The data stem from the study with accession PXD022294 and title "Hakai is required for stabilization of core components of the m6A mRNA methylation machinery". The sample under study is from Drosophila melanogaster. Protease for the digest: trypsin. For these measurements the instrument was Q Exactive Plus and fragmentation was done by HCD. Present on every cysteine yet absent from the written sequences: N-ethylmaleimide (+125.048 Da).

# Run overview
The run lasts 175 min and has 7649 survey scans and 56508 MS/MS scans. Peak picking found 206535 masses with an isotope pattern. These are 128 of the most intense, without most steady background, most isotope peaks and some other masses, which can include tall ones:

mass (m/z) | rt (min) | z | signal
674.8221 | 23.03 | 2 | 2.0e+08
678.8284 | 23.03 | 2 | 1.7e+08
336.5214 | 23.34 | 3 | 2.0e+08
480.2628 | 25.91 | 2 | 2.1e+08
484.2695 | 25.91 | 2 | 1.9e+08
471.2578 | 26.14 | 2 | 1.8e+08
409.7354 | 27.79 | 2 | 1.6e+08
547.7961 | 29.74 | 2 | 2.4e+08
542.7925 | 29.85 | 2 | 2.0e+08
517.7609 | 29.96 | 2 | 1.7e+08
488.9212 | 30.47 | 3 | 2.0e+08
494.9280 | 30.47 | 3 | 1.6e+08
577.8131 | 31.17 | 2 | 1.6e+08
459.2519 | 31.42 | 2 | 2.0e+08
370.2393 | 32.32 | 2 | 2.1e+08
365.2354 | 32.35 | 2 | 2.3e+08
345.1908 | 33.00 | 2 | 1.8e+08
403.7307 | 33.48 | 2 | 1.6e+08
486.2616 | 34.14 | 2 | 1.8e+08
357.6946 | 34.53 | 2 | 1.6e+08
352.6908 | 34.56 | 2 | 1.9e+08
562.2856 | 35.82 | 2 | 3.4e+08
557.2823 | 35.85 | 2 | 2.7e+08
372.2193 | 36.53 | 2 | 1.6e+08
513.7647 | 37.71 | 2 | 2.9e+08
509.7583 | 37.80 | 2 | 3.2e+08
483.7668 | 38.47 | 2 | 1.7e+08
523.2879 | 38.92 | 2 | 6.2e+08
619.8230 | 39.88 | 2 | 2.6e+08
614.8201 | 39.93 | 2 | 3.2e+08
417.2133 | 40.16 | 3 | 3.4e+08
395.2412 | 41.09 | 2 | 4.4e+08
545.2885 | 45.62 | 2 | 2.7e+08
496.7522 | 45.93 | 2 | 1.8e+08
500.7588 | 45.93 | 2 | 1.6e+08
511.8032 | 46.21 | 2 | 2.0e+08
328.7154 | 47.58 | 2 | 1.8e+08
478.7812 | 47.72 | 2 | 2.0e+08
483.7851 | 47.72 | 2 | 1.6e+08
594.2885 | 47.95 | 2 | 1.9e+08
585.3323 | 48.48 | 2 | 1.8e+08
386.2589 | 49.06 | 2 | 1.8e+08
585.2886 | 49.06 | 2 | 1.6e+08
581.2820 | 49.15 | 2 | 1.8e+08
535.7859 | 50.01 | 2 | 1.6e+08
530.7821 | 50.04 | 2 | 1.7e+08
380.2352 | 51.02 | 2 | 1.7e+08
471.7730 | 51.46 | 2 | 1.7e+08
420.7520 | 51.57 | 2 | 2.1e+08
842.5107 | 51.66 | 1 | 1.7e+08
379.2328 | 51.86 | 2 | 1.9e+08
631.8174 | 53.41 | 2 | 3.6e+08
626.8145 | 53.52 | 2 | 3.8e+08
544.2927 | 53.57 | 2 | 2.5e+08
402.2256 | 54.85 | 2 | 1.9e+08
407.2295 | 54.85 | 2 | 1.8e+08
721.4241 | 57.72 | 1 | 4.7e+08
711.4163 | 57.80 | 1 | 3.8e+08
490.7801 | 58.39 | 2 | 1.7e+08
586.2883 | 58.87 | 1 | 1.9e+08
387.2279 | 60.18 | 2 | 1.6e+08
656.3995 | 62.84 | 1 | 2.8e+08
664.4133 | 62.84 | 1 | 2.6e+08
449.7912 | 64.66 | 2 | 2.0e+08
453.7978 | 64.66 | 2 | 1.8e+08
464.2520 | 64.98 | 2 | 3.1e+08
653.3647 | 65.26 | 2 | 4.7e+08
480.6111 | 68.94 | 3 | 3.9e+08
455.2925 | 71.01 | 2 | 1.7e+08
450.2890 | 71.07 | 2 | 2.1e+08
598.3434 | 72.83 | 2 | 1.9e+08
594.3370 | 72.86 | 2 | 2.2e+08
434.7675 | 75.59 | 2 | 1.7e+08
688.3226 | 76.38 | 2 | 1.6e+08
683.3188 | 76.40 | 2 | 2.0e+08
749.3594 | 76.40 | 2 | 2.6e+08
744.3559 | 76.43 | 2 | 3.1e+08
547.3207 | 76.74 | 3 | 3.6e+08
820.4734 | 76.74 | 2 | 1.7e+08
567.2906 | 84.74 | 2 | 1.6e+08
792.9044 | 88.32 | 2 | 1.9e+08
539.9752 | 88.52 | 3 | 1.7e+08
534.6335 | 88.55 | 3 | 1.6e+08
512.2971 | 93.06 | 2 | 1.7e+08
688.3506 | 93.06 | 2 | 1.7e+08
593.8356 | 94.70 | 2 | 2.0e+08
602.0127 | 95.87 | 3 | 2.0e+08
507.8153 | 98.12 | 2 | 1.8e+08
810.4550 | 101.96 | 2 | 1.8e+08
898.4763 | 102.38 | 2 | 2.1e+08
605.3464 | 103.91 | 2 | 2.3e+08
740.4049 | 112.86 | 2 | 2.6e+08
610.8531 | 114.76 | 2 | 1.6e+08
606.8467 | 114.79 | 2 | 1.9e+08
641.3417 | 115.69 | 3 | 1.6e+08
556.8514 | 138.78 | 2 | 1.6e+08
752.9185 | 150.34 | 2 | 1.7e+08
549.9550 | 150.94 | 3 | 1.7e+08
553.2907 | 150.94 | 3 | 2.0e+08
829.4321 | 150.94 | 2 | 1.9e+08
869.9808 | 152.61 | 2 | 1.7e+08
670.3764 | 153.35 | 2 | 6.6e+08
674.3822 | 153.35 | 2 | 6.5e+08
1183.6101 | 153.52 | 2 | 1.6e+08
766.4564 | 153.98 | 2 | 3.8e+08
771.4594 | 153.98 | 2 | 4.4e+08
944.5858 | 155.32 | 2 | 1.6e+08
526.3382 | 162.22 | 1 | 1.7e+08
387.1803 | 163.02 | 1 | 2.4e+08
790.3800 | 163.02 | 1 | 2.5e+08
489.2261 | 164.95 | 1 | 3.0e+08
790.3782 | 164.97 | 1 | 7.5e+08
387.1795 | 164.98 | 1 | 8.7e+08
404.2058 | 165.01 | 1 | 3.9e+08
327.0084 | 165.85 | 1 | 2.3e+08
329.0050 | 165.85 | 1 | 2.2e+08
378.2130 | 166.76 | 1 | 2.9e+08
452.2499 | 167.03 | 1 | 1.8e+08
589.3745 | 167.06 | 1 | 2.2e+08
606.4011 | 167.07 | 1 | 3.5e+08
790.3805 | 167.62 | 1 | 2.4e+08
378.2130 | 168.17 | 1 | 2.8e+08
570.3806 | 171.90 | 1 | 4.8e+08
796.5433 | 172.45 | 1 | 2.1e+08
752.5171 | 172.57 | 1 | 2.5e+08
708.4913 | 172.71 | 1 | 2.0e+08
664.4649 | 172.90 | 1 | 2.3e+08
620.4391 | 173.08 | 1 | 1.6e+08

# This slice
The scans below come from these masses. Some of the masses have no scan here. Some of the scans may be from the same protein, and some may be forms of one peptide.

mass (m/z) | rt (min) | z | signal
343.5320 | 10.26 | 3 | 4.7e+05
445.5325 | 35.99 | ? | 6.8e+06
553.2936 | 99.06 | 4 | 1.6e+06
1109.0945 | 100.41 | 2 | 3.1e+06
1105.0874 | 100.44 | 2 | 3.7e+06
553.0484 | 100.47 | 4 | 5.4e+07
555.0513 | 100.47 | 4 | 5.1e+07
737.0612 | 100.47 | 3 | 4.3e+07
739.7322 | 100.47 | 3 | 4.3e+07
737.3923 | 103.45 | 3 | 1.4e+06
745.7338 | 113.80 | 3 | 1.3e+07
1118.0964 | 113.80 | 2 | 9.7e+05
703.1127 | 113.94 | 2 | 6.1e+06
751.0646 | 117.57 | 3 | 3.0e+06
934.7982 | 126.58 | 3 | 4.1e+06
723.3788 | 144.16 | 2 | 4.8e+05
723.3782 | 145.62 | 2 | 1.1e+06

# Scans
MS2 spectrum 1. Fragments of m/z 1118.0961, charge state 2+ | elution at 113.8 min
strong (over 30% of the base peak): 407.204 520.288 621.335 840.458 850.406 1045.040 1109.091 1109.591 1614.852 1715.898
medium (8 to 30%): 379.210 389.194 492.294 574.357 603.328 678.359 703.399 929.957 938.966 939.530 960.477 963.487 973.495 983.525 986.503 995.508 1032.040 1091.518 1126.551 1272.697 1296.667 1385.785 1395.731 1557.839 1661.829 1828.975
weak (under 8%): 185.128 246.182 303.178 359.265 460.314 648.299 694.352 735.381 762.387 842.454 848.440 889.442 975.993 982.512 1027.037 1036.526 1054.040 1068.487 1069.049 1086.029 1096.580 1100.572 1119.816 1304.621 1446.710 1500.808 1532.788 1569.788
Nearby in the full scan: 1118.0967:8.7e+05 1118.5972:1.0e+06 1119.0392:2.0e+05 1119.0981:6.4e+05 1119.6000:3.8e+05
Putative IDs:
1. (+26.02)-VGSHITGGDLYGLVHENTLVK (probable)
Peak labels: 246.182 (y2 +VK) | 359.265 (y3 +L) | 460.314 (y4 +T) | 574.357 (y5 +N) | 703.399 (y6 +E) | 840.458 (y7 +H) | 939.530 (y8 +V) | 1272.697 (y11 +YGL) | 1385.785 (y12 +L) | 1500.808 (y13 +D) | 1557.839 (y14 +G) | 1614.852 (y15 +G) | 1715.898 (y16 +T) | 1828.975 (y17 +I) | 983.525 (y18^2+ +H) | 1027.037 (y19^2+ +S) | 407.204 (b4) | 520.288 (b5 +I) | 621.335 (b6 +T) | 678.359 (b7 +G) | 735.381 (b8 +G) | 850.406 (b9 +D) | 963.487 (b10 +L) | 1126.551 (b11 +Y) | 1296.667 (b13 +GL) | 1395.731 (b14 +V) | 1532.788 (b15 +H) | 1661.829 (b16 +E) | 938.966 (b18^2+ +NT) | 995.508 (b19^2+ +L) | 1045.040 (b20^2+ +V) | 389.194 (b4-18) | 603.328 (b6-18) | 929.957 (b18-18^2+) | 986.503 (b19-18^2+) | 1036.526 (b20-17^2+) | 379.210 (a4) | 492.294 (a5) | 1109.091 (precursor-18^2+) | 1109.591 (precursor-18^2+ M+1)

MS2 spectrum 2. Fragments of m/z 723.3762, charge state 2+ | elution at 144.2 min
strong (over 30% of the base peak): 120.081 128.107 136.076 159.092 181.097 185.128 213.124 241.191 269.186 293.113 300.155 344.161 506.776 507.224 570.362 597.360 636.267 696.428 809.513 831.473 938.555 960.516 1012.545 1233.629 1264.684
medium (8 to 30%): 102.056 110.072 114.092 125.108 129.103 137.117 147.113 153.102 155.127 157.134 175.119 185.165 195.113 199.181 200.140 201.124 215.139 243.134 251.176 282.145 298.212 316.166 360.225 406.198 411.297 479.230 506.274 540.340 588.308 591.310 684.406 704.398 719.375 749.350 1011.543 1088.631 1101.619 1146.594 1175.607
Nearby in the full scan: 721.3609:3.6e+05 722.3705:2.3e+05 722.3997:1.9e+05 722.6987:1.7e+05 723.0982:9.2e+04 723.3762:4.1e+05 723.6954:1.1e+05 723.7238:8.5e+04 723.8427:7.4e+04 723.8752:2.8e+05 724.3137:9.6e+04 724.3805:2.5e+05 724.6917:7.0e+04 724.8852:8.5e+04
Putative IDs:
1. (+42.01)-VASWEFNPLNVK (favoured)
Peak labels: 147.113 (y1 +K) | 360.225 (y3 +NV) | 570.362 (y5 +PL) | 684.406 (y6 +N) | 831.473 (y7 +F) | 960.516 (y8 +E) | 1146.594 (y9 +W) | 1233.629 (y10 +S) | 213.124 (b2 +(+42.01)-VA) | 300.155 (b3 +S) | 129.103 (y1-18) | 195.113 (b2-18) | 282.145 (b3-18) | 114.092 (a1) | 185.128 (a2) | 102.056 (imm(E)) | 120.081 (imm(F)) | 159.092 (imm(W))

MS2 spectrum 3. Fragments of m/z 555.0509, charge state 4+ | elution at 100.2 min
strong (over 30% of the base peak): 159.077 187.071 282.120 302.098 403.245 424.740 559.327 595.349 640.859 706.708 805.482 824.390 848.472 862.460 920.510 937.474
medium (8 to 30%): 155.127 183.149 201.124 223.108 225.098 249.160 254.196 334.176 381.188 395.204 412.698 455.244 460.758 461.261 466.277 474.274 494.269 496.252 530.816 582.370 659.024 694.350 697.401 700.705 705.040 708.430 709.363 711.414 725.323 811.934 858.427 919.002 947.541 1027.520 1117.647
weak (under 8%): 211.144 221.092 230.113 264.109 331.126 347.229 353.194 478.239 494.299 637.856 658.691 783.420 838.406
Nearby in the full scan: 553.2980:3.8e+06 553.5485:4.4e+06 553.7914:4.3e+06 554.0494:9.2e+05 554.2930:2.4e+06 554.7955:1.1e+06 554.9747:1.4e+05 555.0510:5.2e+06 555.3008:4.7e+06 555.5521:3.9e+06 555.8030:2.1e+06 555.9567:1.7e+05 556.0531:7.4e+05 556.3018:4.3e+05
Putative IDs:
1. VGSHITGGDLYGLVHENTLVK(+8.01) (secure)
Peak labels: 155.127 (y1 +K(+8.01)) | 254.196 (y2 +V) | 582.370 (y5 +NTL) | 711.414 (y6 +E) | 848.472 (y7 +H) | 424.740 (y7^2+) | 947.541 (y8 +V) | 474.274 (y8^2+) | 530.816 (y9^2+ +L) | 1117.647 (y10 +G) | 559.327 (y10^2+) | 640.859 (y11^2+ +Y) | 697.401 (y12^2+ +L) | 783.420 (y14^2+ +GD) | 811.934 (y15^2+ +G) | 862.460 (y16^2+ +T) | 919.002 (y17^2+ +I) | 658.691 (y18^3+ +H) | 706.708 (y20^3+ +GS) | 381.188 (b4) | 494.269 (b5 +I) | 709.363 (b8 +TGG) | 824.390 (b9 +D) | 412.698 (b9^2+) | 937.474 (b10 +L) | 353.194 (a4) | 466.277 (a5) | 159.077 (internal-TG) | 221.092 (internal-YG) | 225.098 (internal-SH) | 264.109 (internal-GSH-18) | 282.120 (internal-GSH) | 331.126 (internal-TGGD) | 334.176 (internal-LYG) | 395.204 (internal-GSHI) | 659.024 (y18^3+ M+1)

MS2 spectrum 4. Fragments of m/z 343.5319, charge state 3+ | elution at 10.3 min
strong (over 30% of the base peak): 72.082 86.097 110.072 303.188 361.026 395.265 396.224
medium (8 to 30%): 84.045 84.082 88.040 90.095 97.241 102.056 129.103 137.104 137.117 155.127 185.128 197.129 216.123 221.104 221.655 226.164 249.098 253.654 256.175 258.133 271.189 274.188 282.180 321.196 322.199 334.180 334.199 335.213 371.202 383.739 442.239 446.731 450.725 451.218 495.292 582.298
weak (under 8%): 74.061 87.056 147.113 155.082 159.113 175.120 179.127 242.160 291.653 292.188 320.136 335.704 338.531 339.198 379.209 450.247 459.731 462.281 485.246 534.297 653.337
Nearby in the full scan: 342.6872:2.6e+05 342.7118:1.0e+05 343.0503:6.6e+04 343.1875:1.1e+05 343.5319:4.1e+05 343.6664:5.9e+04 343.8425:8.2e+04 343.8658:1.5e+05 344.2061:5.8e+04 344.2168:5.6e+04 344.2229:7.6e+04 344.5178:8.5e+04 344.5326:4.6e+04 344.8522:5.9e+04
Putative IDs:
1. HK(+8.01)M(+15.99)IVNPR(+10.01) (outside chance)
Peak labels: 185.128 (y1 +R(+10.01)) | 282.180 (y2 +P) | 396.224 (y3 +N) | 495.292 (y4 +V) | 534.297 (b4) | 322.199 (precursor-64^3+) | 72.082 (imm(V)) | 86.097 (imm(L/I)) | 87.056 (imm(N)) | 110.072 (imm(H))

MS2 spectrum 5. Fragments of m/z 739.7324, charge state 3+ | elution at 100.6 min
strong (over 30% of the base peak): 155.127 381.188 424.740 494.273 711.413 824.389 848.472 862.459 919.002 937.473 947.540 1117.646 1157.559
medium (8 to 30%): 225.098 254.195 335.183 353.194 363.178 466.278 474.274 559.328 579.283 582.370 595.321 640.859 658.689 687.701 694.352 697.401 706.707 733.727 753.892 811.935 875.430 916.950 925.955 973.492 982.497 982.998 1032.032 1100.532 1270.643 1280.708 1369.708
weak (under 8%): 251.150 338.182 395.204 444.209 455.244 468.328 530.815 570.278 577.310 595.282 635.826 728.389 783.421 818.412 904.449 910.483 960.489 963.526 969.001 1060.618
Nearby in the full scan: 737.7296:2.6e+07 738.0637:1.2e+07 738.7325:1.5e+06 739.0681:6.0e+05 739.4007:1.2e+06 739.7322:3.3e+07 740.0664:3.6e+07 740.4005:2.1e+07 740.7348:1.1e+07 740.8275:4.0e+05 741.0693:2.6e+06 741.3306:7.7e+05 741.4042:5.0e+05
The same neutral mass as scan 3, at another charge and at about the same time. Shared peaks include that scan's y11^2+, y12^2+, y14^2+, y15^2+, y16^2+, y17^2+, y18^3+ and y20^3+.
Putative IDs:
1. VGSHITGGDLYGLVHENTLVK(+8.01) (secure)
Peak labels: 155.127 (y1 +K(+8.01)) | 254.195 (y2 +V) | 468.328 (y4 +TL) | 582.370 (y5 +N) | 711.413 (y6 +E) | 848.472 (y7 +H) | 424.740 (y7^2+) | 947.540 (y8 +V) | 474.274 (y8^2+) | 1060.618 (y9 +L) | 530.815 (y9^2+) | 1117.646 (y10 +G) | 559.328 (y10^2+) | 1280.708 (y11 +Y) | 640.859 (y11^2+) | 697.401 (y12^2+ +L) | 783.421 (y14^2+ +GD) | 811.935 (y15^2+ +G) | 862.459 (y16^2+ +T) | 919.002 (y17^2+ +I) | 658.689 (y18^3+ +H) | 687.701 (y19^3+ +S) | 706.707 (y20^3+ +G) | 381.188 (b4) | 494.273 (b5 +I) | 595.321 (b6 +T) | 824.389 (b9 +GGD) | 937.473 (b10 +L) | 1100.532 (b11 +Y) | 1157.559 (b12 +G) | 579.283 (b12^2+) | 1270.643 (b13 +L) | 635.826 (b13^2+) | 1369.708 (b14 +V) | 753.892 (b15^2+ +H) | 818.412 (b16^2+ +E) | 875.430 (b17^2+ +N) | 925.955 (b18^2+ +T) | 982.497 (b19^2+ +L) | 1032.032 (b20^2+ +V) | 910.483 (y17-17^2+) | 363.178 (b4-18) | 577.310 (b6-18) | 570.278 (b12-18^2+) | 916.950 (b18-18^2+) | 973.492 (b19-18^2+) | 353.194 (a4) | 466.278 (a5) | 733.727 (precursor-18^3+) | 225.098 (internal-SH) | 251.150 (internal-HI) | 338.182 (internal-SHI) | 395.204 (internal-GSHI) | 982.998 (b19^2+ M+1)

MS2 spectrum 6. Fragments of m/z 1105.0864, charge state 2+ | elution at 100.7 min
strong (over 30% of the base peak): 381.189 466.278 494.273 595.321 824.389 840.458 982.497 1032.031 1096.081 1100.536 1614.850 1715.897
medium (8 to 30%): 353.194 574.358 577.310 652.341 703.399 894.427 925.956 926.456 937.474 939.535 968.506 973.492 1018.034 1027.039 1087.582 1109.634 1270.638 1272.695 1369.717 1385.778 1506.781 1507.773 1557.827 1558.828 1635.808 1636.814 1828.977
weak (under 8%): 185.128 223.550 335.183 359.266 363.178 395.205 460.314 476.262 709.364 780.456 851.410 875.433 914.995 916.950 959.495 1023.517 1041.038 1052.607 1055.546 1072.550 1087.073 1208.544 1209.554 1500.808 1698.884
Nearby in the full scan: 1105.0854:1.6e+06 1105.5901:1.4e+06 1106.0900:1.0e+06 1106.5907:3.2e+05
Compared with scan 3, the neutral mass is about 8.02 Da lighter. The peaks in common include scan 3's b4, b5, b8, b9 and b10. Shifted by that mass: that scan's y5 to 574.358, y6 to 703.399, y7 to 840.458, y8 to 939.535, y10 to 1109.634.
Putative IDs:
1. VGSHITGGDLYGLVHENTLVK (secure)
Peak labels: 359.266 (y3 +LVK) | 460.314 (y4 +T) | 574.358 (y5 +N) | 703.399 (y6 +E) | 840.458 (y7 +H) | 939.535 (y8 +V) | 1052.607 (y9 +L) | 1109.634 (y10 +G) | 1272.695 (y11 +Y) | 1385.778 (y12 +L) | 1500.808 (y13 +D) | 1557.827 (y14 +G) | 1614.850 (y15 +G) | 1715.897 (y16 +T) | 1828.977 (y17 +I) | 914.995 (y17^2+) | 1027.039 (y19^2+ +SH) | 1055.546 (y20^2+ +G) | 381.189 (b4) | 494.273 (b5 +I) | 595.321 (b6 +T) | 652.341 (b7 +G) | 709.364 (b8 +G) | 824.389 (b9 +D) | 937.474 (b10 +L) | 1100.536 (b11 +Y) | 1270.638 (b13 +GL) | 1369.717 (b14 +V) | 1506.781 (b15 +H) | 1635.808 (b16 +E) | 875.433 (b17^2+ +N) | 925.956 (b18^2+ +T) | 982.497 (b19^2+ +L) | 1032.031 (b20^2+ +V) | 1698.884 (y16-17) | 1018.034 (y19-18^2+) | 363.178 (b4-18) | 476.262 (b5-18) | 577.310 (b6-18) | 916.950 (b18-18^2+) | 973.492 (b19-18^2+) | 1023.517 (b20-17^2+) | 353.194 (a4) | 466.278 (a5) | 1072.550 (a11) | 1096.081 (precursor-18^2+) | 395.205 (internal-GSHI) | 926.456 (b18^2+ M+1) | 1507.773 (b15 M+1) | 1558.828 (y14 M+1) | 1636.814 (b16 M+1)

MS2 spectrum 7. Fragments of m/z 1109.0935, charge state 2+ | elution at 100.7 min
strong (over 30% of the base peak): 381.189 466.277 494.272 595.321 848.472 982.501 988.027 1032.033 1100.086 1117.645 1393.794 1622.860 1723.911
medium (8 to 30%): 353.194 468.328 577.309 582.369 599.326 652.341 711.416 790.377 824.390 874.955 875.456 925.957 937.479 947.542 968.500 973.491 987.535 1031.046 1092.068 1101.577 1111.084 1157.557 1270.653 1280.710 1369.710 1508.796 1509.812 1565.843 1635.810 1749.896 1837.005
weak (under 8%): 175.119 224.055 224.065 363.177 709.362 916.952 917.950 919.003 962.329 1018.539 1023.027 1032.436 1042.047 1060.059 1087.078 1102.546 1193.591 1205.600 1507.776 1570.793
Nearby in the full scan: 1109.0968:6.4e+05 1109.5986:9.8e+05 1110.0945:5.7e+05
Same neutral mass as scan 3, in a different charge state. The peaks in common include scan 3's b9, b10, y5, y6, y7, y8, y10 and y17^2+.
Putative IDs:
1. VGSHITGGDLYGLVHENTLVK(+8.01) (secure)
Peak labels: 468.328 (y4) | 582.369 (y5 +N) | 711.416 (y6 +E) | 848.472 (y7 +H) | 947.542 (y8 +V) | 1117.645 (y10 +GL) | 1280.710 (y11 +Y) | 1393.794 (y12 +L) | 1565.843 (y14 +GD) | 1622.860 (y15 +G) | 1723.911 (y16 +T) | 1837.005 (y17 +I) | 919.003 (y17^2+) | 987.535 (y18^2+ +H) | 1031.046 (y19^2+ +S) | 381.189 (b4) | 494.272 (b5 +I) | 595.321 (b6 +T) | 652.341 (b7 +G) | 709.362 (b8 +G) | 824.390 (b9 +D) | 937.479 (b10 +L) | 1157.557 (b12 +YG) | 1270.653 (b13 +L) | 1369.710 (b14 +V) | 1635.810 (b16 +HE) | 925.957 (b18^2+ +NT) | 982.501 (b19^2+ +L) | 1032.033 (b20^2+ +V) | 363.177 (b4-18) | 577.309 (b6-18) | 916.952 (b18-18^2+) | 973.491 (b19-18^2+) | 1023.027 (b20-18^2+) | 353.194 (a4) | 466.277 (a5) | 1100.086 (precursor-18^2+)

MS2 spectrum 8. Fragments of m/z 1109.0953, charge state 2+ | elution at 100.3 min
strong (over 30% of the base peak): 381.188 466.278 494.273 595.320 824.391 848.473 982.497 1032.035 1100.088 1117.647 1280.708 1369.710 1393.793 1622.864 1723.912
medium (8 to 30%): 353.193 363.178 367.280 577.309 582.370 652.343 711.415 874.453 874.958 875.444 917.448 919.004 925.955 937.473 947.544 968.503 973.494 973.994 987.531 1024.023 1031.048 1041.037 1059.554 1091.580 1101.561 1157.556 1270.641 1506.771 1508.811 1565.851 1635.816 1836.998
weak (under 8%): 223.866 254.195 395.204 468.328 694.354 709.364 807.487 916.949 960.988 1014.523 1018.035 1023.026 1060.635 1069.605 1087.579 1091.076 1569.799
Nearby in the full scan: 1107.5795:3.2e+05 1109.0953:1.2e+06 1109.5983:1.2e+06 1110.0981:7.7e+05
The same neutral mass as scan 5, in a different charge state and at about the same time. Recurring here: that scan's y5, y6, y7, y8, y9, y10, y11 and y17^2+.
Putative IDs:
1. VGSHITGGDLYGLVHENTLVK(+8.01) (secure)
Peak labels: 254.195 (y2 +VK(+8.01)) | 367.280 (y3 +L) | 468.328 (y4 +T) | 582.370 (y5 +N) | 711.415 (y6 +E) | 848.473 (y7 +H) | 947.544 (y8 +V) | 1060.635 (y9 +L) | 1117.647 (y10 +G) | 1280.708 (y11 +Y) | 1393.793 (y12 +L) | 1508.811 (y13 +D) | 1565.851 (y14 +G) | 1622.864 (y15 +G) | 1723.912 (y16 +T) | 1836.998 (y17 +I) | 919.004 (y17^2+) | 987.531 (y18^2+ +H) | 1031.048 (y19^2+ +S) | 1059.554 (y20^2+ +G) | 381.188 (b4) | 494.273 (b5 +I) | 595.320 (b6 +T) | 652.343 (b7 +G) | 709.364 (b8 +G) | 824.391 (b9 +D) | 937.473 (b10 +L) | 1157.556 (b12 +YG) | 1270.641 (b13 +L) | 1369.710 (b14 +V) | 1506.771 (b15 +H) | 1635.816 (b16 +E) | 925.955 (b18^2+ +NT) | 982.497 (b19^2+ +L) | 1032.035 (b20^2+ +V) | 363.178 (b4-18) | 577.309 (b6-18) | 916.949 (b18-18^2+) | 917.448 (b18-17^2+) | 973.494 (b19-18^2+) | 973.994 (b19-17^2+) | 1023.026 (b20-18^2+) | 353.193 (a4) | 466.278 (a5) | 1100.088 (precursor-18^2+) | 395.204 (internal-GSHI)

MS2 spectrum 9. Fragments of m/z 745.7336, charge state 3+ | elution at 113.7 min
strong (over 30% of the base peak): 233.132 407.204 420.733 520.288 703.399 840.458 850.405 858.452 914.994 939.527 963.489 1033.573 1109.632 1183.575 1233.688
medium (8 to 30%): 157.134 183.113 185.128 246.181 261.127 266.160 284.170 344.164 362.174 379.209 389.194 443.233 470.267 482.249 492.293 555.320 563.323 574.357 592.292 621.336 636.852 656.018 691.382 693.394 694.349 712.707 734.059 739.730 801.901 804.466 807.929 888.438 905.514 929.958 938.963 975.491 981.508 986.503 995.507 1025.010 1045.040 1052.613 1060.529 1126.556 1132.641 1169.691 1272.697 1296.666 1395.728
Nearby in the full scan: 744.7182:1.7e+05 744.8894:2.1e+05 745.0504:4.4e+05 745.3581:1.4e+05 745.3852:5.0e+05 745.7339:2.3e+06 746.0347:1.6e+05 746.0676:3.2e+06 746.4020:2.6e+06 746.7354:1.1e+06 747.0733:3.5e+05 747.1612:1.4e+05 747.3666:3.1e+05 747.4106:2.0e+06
Putative IDs:
1. (+26.02)-VGSHITGGDLYGLVHENTLVK (outside chance)
Peak labels: 246.181 (y2 +VK) | 574.357 (y5 +NTL) | 703.399 (y6 +E) | 840.458 (y7 +H) | 420.733 (y7^2+) | 939.527 (y8 +V) | 470.267 (y8^2+) | 1052.613 (y9 +L) | 1109.632 (y10 +G) | 555.320 (y10^2+) | 1272.697 (y11 +Y) | 636.852 (y11^2+) | 693.394 (y12^2+ +L) | 807.929 (y15^2+ +GGD) | 858.452 (y16^2+ +T) | 914.994 (y17^2+ +I) | 656.018 (y18^3+ +H) | 183.113 (b2 +(+26.02)-VG) | 407.204 (b4 +SH) | 520.288 (b5 +I) | 621.336 (b6 +T) | 850.405 (b9 +GGD) | 963.489 (b10 +L) | 482.249 (b10^2+) | 1126.556 (b11 +Y) | 1183.575 (b12 +G) | 592.292 (b12^2+) | 1296.666 (b13 +L) | 1395.728 (b14 +V) | 888.438 (b17^2+ +HEN) | 938.963 (b18^2+ +T) | 995.507 (b19^2+ +L) | 1045.040 (b20^2+ +V) | 389.194 (b4-18) | 929.958 (b18-18^2+) | 986.503 (b19-18^2+) | 379.209 (a4) | 492.293 (a5) | 739.730 (precursor-18^3+)

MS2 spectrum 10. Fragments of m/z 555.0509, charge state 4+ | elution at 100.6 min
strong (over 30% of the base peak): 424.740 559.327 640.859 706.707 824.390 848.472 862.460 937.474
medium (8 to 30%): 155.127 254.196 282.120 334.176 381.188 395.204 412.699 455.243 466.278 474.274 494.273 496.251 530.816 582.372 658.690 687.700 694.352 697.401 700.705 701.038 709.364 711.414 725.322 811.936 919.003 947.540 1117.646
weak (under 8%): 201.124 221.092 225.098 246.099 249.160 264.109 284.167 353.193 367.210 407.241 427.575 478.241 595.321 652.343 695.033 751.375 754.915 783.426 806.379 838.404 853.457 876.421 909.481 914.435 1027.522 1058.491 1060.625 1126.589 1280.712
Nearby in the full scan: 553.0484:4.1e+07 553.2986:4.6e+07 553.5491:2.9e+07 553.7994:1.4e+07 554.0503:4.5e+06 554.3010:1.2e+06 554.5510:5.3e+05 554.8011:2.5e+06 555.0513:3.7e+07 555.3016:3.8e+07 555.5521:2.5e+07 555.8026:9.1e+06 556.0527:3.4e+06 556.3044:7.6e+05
Same precursor as scan 3 and at about the same time. Shared peaks include that scan's y11^2+, y12^2+, y14^2+, y15^2+, y16^2+, y17^2+, y18^3+ and y20^3+.
Putative IDs:
1. VGSHITGGDLYGLVHENTLVK(+8.01) (secure)
Peak labels: 155.127 (y1 +K(+8.01)) | 254.196 (y2 +V) | 582.372 (y5 +NTL) | 711.414 (y6 +E) | 848.472 (y7 +H) | 424.740 (y7^2+) | 947.540 (y8 +V) | 474.274 (y8^2+) | 1060.625 (y9 +L) | 530.816 (y9^2+) | 1117.646 (y10 +G) | 559.327 (y10^2+) | 1280.712 (y11 +Y) | 640.859 (y11^2+) | 427.575 (y11^3+) | 697.401 (y12^2+ +L) | 754.915 (y13^2+ +D) | 783.426 (y14^2+ +G) | 811.936 (y15^2+ +G) | 862.460 (y16^2+ +T) | 919.003 (y17^2+ +I) | 658.690 (y18^3+ +H) | 687.700 (y19^3+ +S) | 706.707 (y20^3+ +G) | 381.188 (b4) | 494.273 (b5 +I) | 595.321 (b6 +T) | 652.343 (b7 +G) | 709.364 (b8 +G) | 824.390 (b9 +D) | 412.699 (b9^2+) | 937.474 (b10 +L) | 853.457 (y16-18^2+) | 806.379 (b9-18) | 353.193 (a4) | 466.278 (a5) | 909.481 (a10) | 221.092 (internal-YG) | 225.098 (internal-SH) | 264.109 (internal-GSH-18) | 282.120 (internal-GSH) | 334.176 (internal-LYG) | 395.204 (internal-GSHI) | 407.241 (internal-GLVH)

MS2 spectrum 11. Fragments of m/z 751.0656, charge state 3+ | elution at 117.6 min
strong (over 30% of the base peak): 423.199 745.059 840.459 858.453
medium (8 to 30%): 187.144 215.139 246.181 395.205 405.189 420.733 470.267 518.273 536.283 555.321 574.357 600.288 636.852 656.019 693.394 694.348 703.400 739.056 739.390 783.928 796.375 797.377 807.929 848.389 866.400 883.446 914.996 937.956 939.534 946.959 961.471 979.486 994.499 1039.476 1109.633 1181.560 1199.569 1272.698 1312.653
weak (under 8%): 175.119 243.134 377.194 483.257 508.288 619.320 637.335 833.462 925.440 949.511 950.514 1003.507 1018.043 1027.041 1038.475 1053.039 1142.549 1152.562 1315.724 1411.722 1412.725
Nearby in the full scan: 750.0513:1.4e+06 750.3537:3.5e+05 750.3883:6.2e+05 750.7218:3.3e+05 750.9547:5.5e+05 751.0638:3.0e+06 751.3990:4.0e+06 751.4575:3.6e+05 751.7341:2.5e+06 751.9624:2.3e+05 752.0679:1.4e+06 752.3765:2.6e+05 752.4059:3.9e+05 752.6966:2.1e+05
Compared with scan 6, the neutral mass is about 42.02 Da heavier. The peaks in common include scan 6's y5, y6, y7, y8, y10, y11, y17^2+ and y19^2+. Shifted by that mass: that scan's b4 to 423.199, b5 to 536.283, b6 to 637.335, b7 to 694.348, b9 to 866.400.
Putative IDs:
1. (+42.01)-VGSHITGGDLYGLVHENTLVK (favoured)
Peak labels: 246.181 (y2 +VK) | 574.357 (y5 +NTL) | 703.400 (y6 +E) | 840.459 (y7 +H) | 420.733 (y7^2+) | 939.534 (y8 +V) | 470.267 (y8^2+) | 1109.633 (y10 +GL) | 555.321 (y10^2+) | 1272.698 (y11 +Y) | 636.852 (y11^2+) | 693.394 (y12^2+ +L) | 807.929 (y15^2+ +GGD) | 858.453 (y16^2+ +T) | 914.996 (y17^2+ +I) | 656.019 (y18^3+ +H) | 1027.041 (y19^2+ +S) | 423.199 (b4) | 536.283 (b5 +I) | 637.335 (b6 +T) | 694.348 (b7 +G) | 866.400 (b9 +GD) | 979.486 (b10 +L) | 1142.549 (b11 +Y) | 1199.569 (b12 +G) | 600.288 (b12^2+) | 1312.653 (b13 +L) | 1411.722 (b14 +V) | 946.959 (b18^2+) | 1003.507 (b19^2+ +L) | 1053.039 (b20^2+ +V) | 1018.043 (y19-18^2+) | 405.189 (b4-18) | 518.273 (b5-18) | 619.320 (b6-18) | 848.389 (b9-18) | 961.471 (b10-18) | 1181.560 (b12-18) | 937.956 (b18-18^2+) | 994.499 (b19-18^2+) | 395.205 (a4) | 508.288 (a5) | 745.059 (precursor-18^3+) | 187.144 (internal-IT-28) | 215.139 (internal-IT) | 1412.725 (b14 M+1)

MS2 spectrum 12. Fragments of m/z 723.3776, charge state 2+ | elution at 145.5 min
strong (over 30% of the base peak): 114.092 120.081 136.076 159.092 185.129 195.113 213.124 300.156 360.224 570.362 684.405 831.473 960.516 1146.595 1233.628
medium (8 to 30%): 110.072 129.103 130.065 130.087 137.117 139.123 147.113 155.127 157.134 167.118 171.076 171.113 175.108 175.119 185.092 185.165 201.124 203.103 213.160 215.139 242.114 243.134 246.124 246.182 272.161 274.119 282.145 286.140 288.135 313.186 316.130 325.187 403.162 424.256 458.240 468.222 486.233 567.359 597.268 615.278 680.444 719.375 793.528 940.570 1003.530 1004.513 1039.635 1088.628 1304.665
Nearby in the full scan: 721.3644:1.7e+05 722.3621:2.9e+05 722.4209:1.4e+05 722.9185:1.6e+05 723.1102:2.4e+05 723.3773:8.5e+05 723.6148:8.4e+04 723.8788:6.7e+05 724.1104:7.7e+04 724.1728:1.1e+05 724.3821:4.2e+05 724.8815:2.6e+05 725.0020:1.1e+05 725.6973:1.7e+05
Putative IDs:
1. (+42.01)-VASWEFNPLNVK (probable)
Peak labels: 147.113 (y1 +K) | 246.182 (y2 +V) | 360.224 (y3 +N) | 570.362 (y5 +PL) | 684.405 (y6 +N) | 831.473 (y7 +F) | 960.516 (y8 +E) | 1146.595 (y9 +W) | 1233.628 (y10 +S) | 1304.665 (y11 +A) | 213.124 (b2 +(+42.01)-VA) | 300.156 (b3 +S) | 486.233 (b4 +W) | 615.278 (b5 +E) | 129.103 (y1-18) | 130.087 (y1-17) | 195.113 (b2-18) | 282.145 (b3-18) | 468.222 (b4-18) | 597.268 (b5-18) | 114.092 (a1) | 185.129 (a2) | 272.161 (a3) | 458.240 (a4) | 246.124 (internal-SW-28) | 274.119 (internal-SW) | 288.135 (internal-WE-28) | 316.130 (internal-WE) | 325.187 (internal-NPL) | 403.162 (internal-SWE) | 424.256 (internal-PLNV) | 120.081 (imm(F)) | 159.092 (imm(W))

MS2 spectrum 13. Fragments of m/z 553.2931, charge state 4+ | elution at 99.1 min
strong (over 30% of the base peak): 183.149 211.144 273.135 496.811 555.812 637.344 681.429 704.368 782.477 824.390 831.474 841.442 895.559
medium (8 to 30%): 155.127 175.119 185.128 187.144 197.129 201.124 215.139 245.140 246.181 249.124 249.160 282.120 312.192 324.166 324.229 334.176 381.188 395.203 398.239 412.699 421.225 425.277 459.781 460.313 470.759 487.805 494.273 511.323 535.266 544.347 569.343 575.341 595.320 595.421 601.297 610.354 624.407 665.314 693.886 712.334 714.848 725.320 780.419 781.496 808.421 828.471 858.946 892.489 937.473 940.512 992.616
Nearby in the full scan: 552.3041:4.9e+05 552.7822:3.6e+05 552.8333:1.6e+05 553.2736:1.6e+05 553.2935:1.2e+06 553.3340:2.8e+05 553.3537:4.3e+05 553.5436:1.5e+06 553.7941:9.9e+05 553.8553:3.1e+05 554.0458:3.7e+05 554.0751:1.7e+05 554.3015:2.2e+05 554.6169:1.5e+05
Against scan 6, the neutral mass is about 0.99 Da heavier. The peaks in common include that scan's b4, b5, b6, b9, b10 and y4. Shifted by that mass: that scan's y5 to 575.341, y7 to 841.442, y8 to 940.512.
Putative IDs:
1. VGSHITGGDLYGLVHEN(+0.98)TLVK (secure)
Peak labels: 246.181 (y2 +VK) | 460.313 (y4 +TL) | 575.341 (y5 +N(+0.98)) | 841.442 (y7 +HE) | 421.225 (y7^2+) | 940.512 (y8 +V) | 470.759 (y8^2+) | 555.812 (y10^2+ +GL) | 637.344 (y11^2+ +Y) | 693.886 (y12^2+ +L) | 808.421 (y15^2+ +GGD) | 858.946 (y16^2+ +T) | 704.368 (y20^3+) | 381.188 (b4) | 494.273 (b5 +I) | 595.320 (b6 +T) | 824.390 (b9 +GGD) | 412.699 (b9^2+) | 937.473 (b10 +L) | 282.120 (internal-GSH) | 334.176 (internal-LYG) | 395.203 (internal-GSHI)

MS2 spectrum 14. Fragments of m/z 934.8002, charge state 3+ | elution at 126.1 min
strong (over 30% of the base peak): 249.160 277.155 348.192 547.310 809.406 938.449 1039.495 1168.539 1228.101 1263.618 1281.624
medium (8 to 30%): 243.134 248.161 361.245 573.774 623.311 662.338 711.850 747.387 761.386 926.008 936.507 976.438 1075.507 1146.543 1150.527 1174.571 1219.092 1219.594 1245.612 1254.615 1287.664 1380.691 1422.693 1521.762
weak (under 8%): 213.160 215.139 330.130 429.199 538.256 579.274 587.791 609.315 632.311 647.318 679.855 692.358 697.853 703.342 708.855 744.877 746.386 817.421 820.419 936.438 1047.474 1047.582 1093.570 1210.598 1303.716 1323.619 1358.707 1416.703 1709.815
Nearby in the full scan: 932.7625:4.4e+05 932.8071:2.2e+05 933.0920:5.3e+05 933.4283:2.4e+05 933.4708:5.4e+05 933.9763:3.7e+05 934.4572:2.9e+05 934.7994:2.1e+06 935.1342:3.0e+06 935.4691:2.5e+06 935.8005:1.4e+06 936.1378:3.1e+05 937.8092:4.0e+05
Putative IDs:
1. YIAPSGNYKVDDVVLETEFDGEITK (secure)
Peak labels: 248.161 (y2 +TK) | 361.245 (y3 +I) | 547.310 (y5 +GE) | 662.338 (y6 +D) | 809.406 (y7 +F) | 938.449 (y8 +E) | 1039.495 (y9 +T) | 1168.539 (y10 +E) | 1281.624 (y11 +L) | 1380.691 (y12 +V) | 1709.815 (y15 +DDV) | 1228.101 (y22^2+) | 1263.618 (y23^2+ +A) | 277.155 (b2 +YI) | 348.192 (b3 +A) | 703.342 (b7) | 1093.570 (b10 +YKV) | 1323.619 (b12 +DD) | 1422.693 (b13 +V) | 711.850 (b13^2+) | 1521.762 (b14 +V) | 761.386 (b14^2+) | 1150.527 (y10-18) | 632.311 (y11-18^2+) | 1219.092 (y22-18^2+) | 1219.594 (y22-17^2+) | 1254.615 (y23-18^2+) | 249.160 (a2) | 213.160 (internal-VL) | 215.139 (internal-IT) | 243.134 (internal-LE) | 330.130 (internal-VDD) | 429.199 (internal-VDDV) | 647.318 (internal-PSGNYK)

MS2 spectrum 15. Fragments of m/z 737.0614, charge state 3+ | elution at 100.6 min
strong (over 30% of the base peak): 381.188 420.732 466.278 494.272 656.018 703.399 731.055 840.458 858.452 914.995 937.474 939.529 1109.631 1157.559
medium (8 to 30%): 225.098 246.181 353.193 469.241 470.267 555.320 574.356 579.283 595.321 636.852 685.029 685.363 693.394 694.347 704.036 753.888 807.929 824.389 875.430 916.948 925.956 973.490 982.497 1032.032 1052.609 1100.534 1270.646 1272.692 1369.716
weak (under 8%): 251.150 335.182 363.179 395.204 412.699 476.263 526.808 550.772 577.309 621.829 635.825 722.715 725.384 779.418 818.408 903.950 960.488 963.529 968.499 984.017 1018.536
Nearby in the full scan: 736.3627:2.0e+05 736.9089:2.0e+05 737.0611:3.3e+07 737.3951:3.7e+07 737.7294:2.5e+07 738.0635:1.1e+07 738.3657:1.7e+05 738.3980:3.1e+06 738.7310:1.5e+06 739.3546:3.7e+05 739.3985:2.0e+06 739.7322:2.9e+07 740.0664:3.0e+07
The same neutral mass as scan 6, in a different charge state and at about the same time. Shared peaks include scan 6's y5, y6, y7, y8, y9, y10, y11 and y17^2+.
Putative IDs:
1. VGSHITGGDLYGLVHENTLVK (secure)
Peak labels: 246.181 (y2 +VK) | 574.356 (y5 +NTL) | 703.399 (y6 +E) | 840.458 (y7 +H) | 420.732 (y7^2+) | 939.529 (y8 +V) | 470.267 (y8^2+) | 1052.609 (y9 +L) | 526.808 (y9^2+) | 1109.631 (y10 +G) | 555.320 (y10^2+) | 1272.692 (y11 +Y) | 636.852 (y11^2+) | 693.394 (y12^2+ +L) | 779.418 (y14^2+ +GD) | 807.929 (y15^2+ +G) | 858.452 (y16^2+ +T) | 914.995 (y17^2+ +I) | 656.018 (y18^3+ +H) | 685.029 (y19^3+ +S) | 704.036 (y20^3+ +G) | 381.188 (b4) | 494.272 (b5 +I) | 595.321 (b6 +T) | 824.389 (b9 +GGD) | 412.699 (b9^2+) | 937.474 (b10 +L) | 469.241 (b10^2+) | 1100.534 (b11 +Y) | 550.772 (b11^2+) | 1157.559 (b12 +G) | 579.283 (b12^2+) | 1270.646 (b13 +L) | 635.825 (b13^2+) | 1369.716 (b14 +V) | 685.363 (b14^2+) | 753.888 (b15^2+ +H) | 818.408 (b16^2+ +E) | 875.430 (b17^2+ +N) | 925.956 (b18^2+ +T) | 982.497 (b19^2+ +L) | 1032.032 (b20^2+ +V) | 363.179 (b4-18) | 476.263 (b5-18) | 577.309 (b6-18) | 916.948 (b18-18^2+) | 973.490 (b19-18^2+) | 353.193 (a4) | 466.278 (a5) | 731.055 (precursor-18^3+) | 225.098 (internal-SH) | 251.150 (internal-HI) | 395.204 (internal-GSHI)

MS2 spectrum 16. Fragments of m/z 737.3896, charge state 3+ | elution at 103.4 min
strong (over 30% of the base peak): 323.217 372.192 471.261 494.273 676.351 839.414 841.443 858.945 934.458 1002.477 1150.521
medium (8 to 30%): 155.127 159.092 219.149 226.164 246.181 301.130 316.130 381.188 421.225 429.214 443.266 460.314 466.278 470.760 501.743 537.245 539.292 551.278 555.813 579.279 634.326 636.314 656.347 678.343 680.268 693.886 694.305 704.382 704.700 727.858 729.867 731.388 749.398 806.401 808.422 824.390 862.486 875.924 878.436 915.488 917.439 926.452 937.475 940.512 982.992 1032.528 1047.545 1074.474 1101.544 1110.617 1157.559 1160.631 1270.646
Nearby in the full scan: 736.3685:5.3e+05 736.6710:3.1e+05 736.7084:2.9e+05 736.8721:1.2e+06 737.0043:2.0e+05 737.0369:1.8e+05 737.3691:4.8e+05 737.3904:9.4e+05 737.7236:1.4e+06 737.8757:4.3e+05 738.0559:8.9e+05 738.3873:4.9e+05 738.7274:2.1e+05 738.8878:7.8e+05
The same neutral mass as scan 13, in a different charge state, but 4 min later. Shared peaks include scan 13's y7, y7^2+, y8, y8^2+, y10^2+, y12^2+, y15^2+ and y16^2+.
Putative IDs:
1. VGSHITGGDLYGLVHEN(+0.98)TLVK (secure)
Peak labels: 246.181 (y2 +VK) | 460.314 (y4 +TL) | 704.382 (y6 +EN(+0.98)) | 841.443 (y7 +H) | 421.225 (y7^2+) | 940.512 (y8 +V) | 470.760 (y8^2+) | 1110.617 (y10 +GL) | 555.813 (y10^2+) | 693.886 (y12^2+ +LY) | 808.422 (y15^2+ +GGD) | 858.945 (y16^2+ +T) | 915.488 (y17^2+ +I) | 656.347 (y18^3+ +H) | 381.188 (b4) | 494.273 (b5 +I) | 824.390 (b9) | 937.475 (b10 +L) | 1157.559 (b12 +YG) | 579.279 (b12^2+) | 1270.646 (b13 +L) | 875.924 (b17^2+) | 926.452 (b18^2+ +T) | 982.992 (b19^2+ +L) | 1032.528 (b20^2+ +V) | 634.326 (b7-18) | 676.351 (b14-18^2+) | 917.439 (b18-18^2+) | 466.278 (a5) | 731.388 (precursor-18^3+)

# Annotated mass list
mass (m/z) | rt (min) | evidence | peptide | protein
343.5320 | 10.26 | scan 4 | HK(+8.01)M(+15.99)IVNPR(+10.01) (only a guess) | Vha68-2, if the peptide is right
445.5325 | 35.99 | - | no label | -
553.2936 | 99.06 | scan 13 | VGSHITGGDLYGLVHEN(+0.98)TLVK | Vha68-2
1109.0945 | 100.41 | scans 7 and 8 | VGSHITGGDLYGLVHENTLVK(+8.01) | Vha68-2
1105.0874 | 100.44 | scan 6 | VGSHITGGDLYGLVHENTLVK | Vha68-2
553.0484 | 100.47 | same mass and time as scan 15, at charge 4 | VGSHITGGDLYGLVHENTLVK | Vha68-2
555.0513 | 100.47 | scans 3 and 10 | VGSHITGGDLYGLVHENTLVK(+8.01) | Vha68-2
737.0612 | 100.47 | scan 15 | VGSHITGGDLYGLVHENTLVK | Vha68-2
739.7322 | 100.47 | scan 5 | VGSHITGGDLYGLVHENTLVK(+8.01) | Vha68-2
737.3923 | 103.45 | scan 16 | VGSHITGGDLYGLVHEN(+0.98)TLVK | Vha68-2
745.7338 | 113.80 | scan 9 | (+26.02)-VGSHITGGDLYGLVHENTLVK (only a guess) | Vha68-2, if the peptide is right
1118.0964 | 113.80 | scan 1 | (+26.02)-VGSHITGGDLYGLVHENTLVK | Vha68-2
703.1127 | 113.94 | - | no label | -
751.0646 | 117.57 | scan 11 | (+42.01)-VGSHITGGDLYGLVHENTLVK (uncertain) | Vha68-2, if the peptide is right
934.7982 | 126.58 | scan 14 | YIAPSGNYKVDDVVLETEFDGEITK | Vha68-2
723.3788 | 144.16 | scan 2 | (+42.01)-VASWEFNPLNVK (uncertain) | Vha68-2, if the peptide is right
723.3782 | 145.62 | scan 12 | (+42.01)-VASWEFNPLNVK | Vha68-2

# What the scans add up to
- Scans 1, 3, 5, 6, 7, 8, 10, 12, 13, 14, 15 and 16: 3 peptides of V-type proton ATPase catalytic subunit A isoform 2 (Vha68-2, Q27331). These scans cover residues 128-160 and 175-199 of its 614 residues. Scans 2, 4, 9 and 11 may belong here too.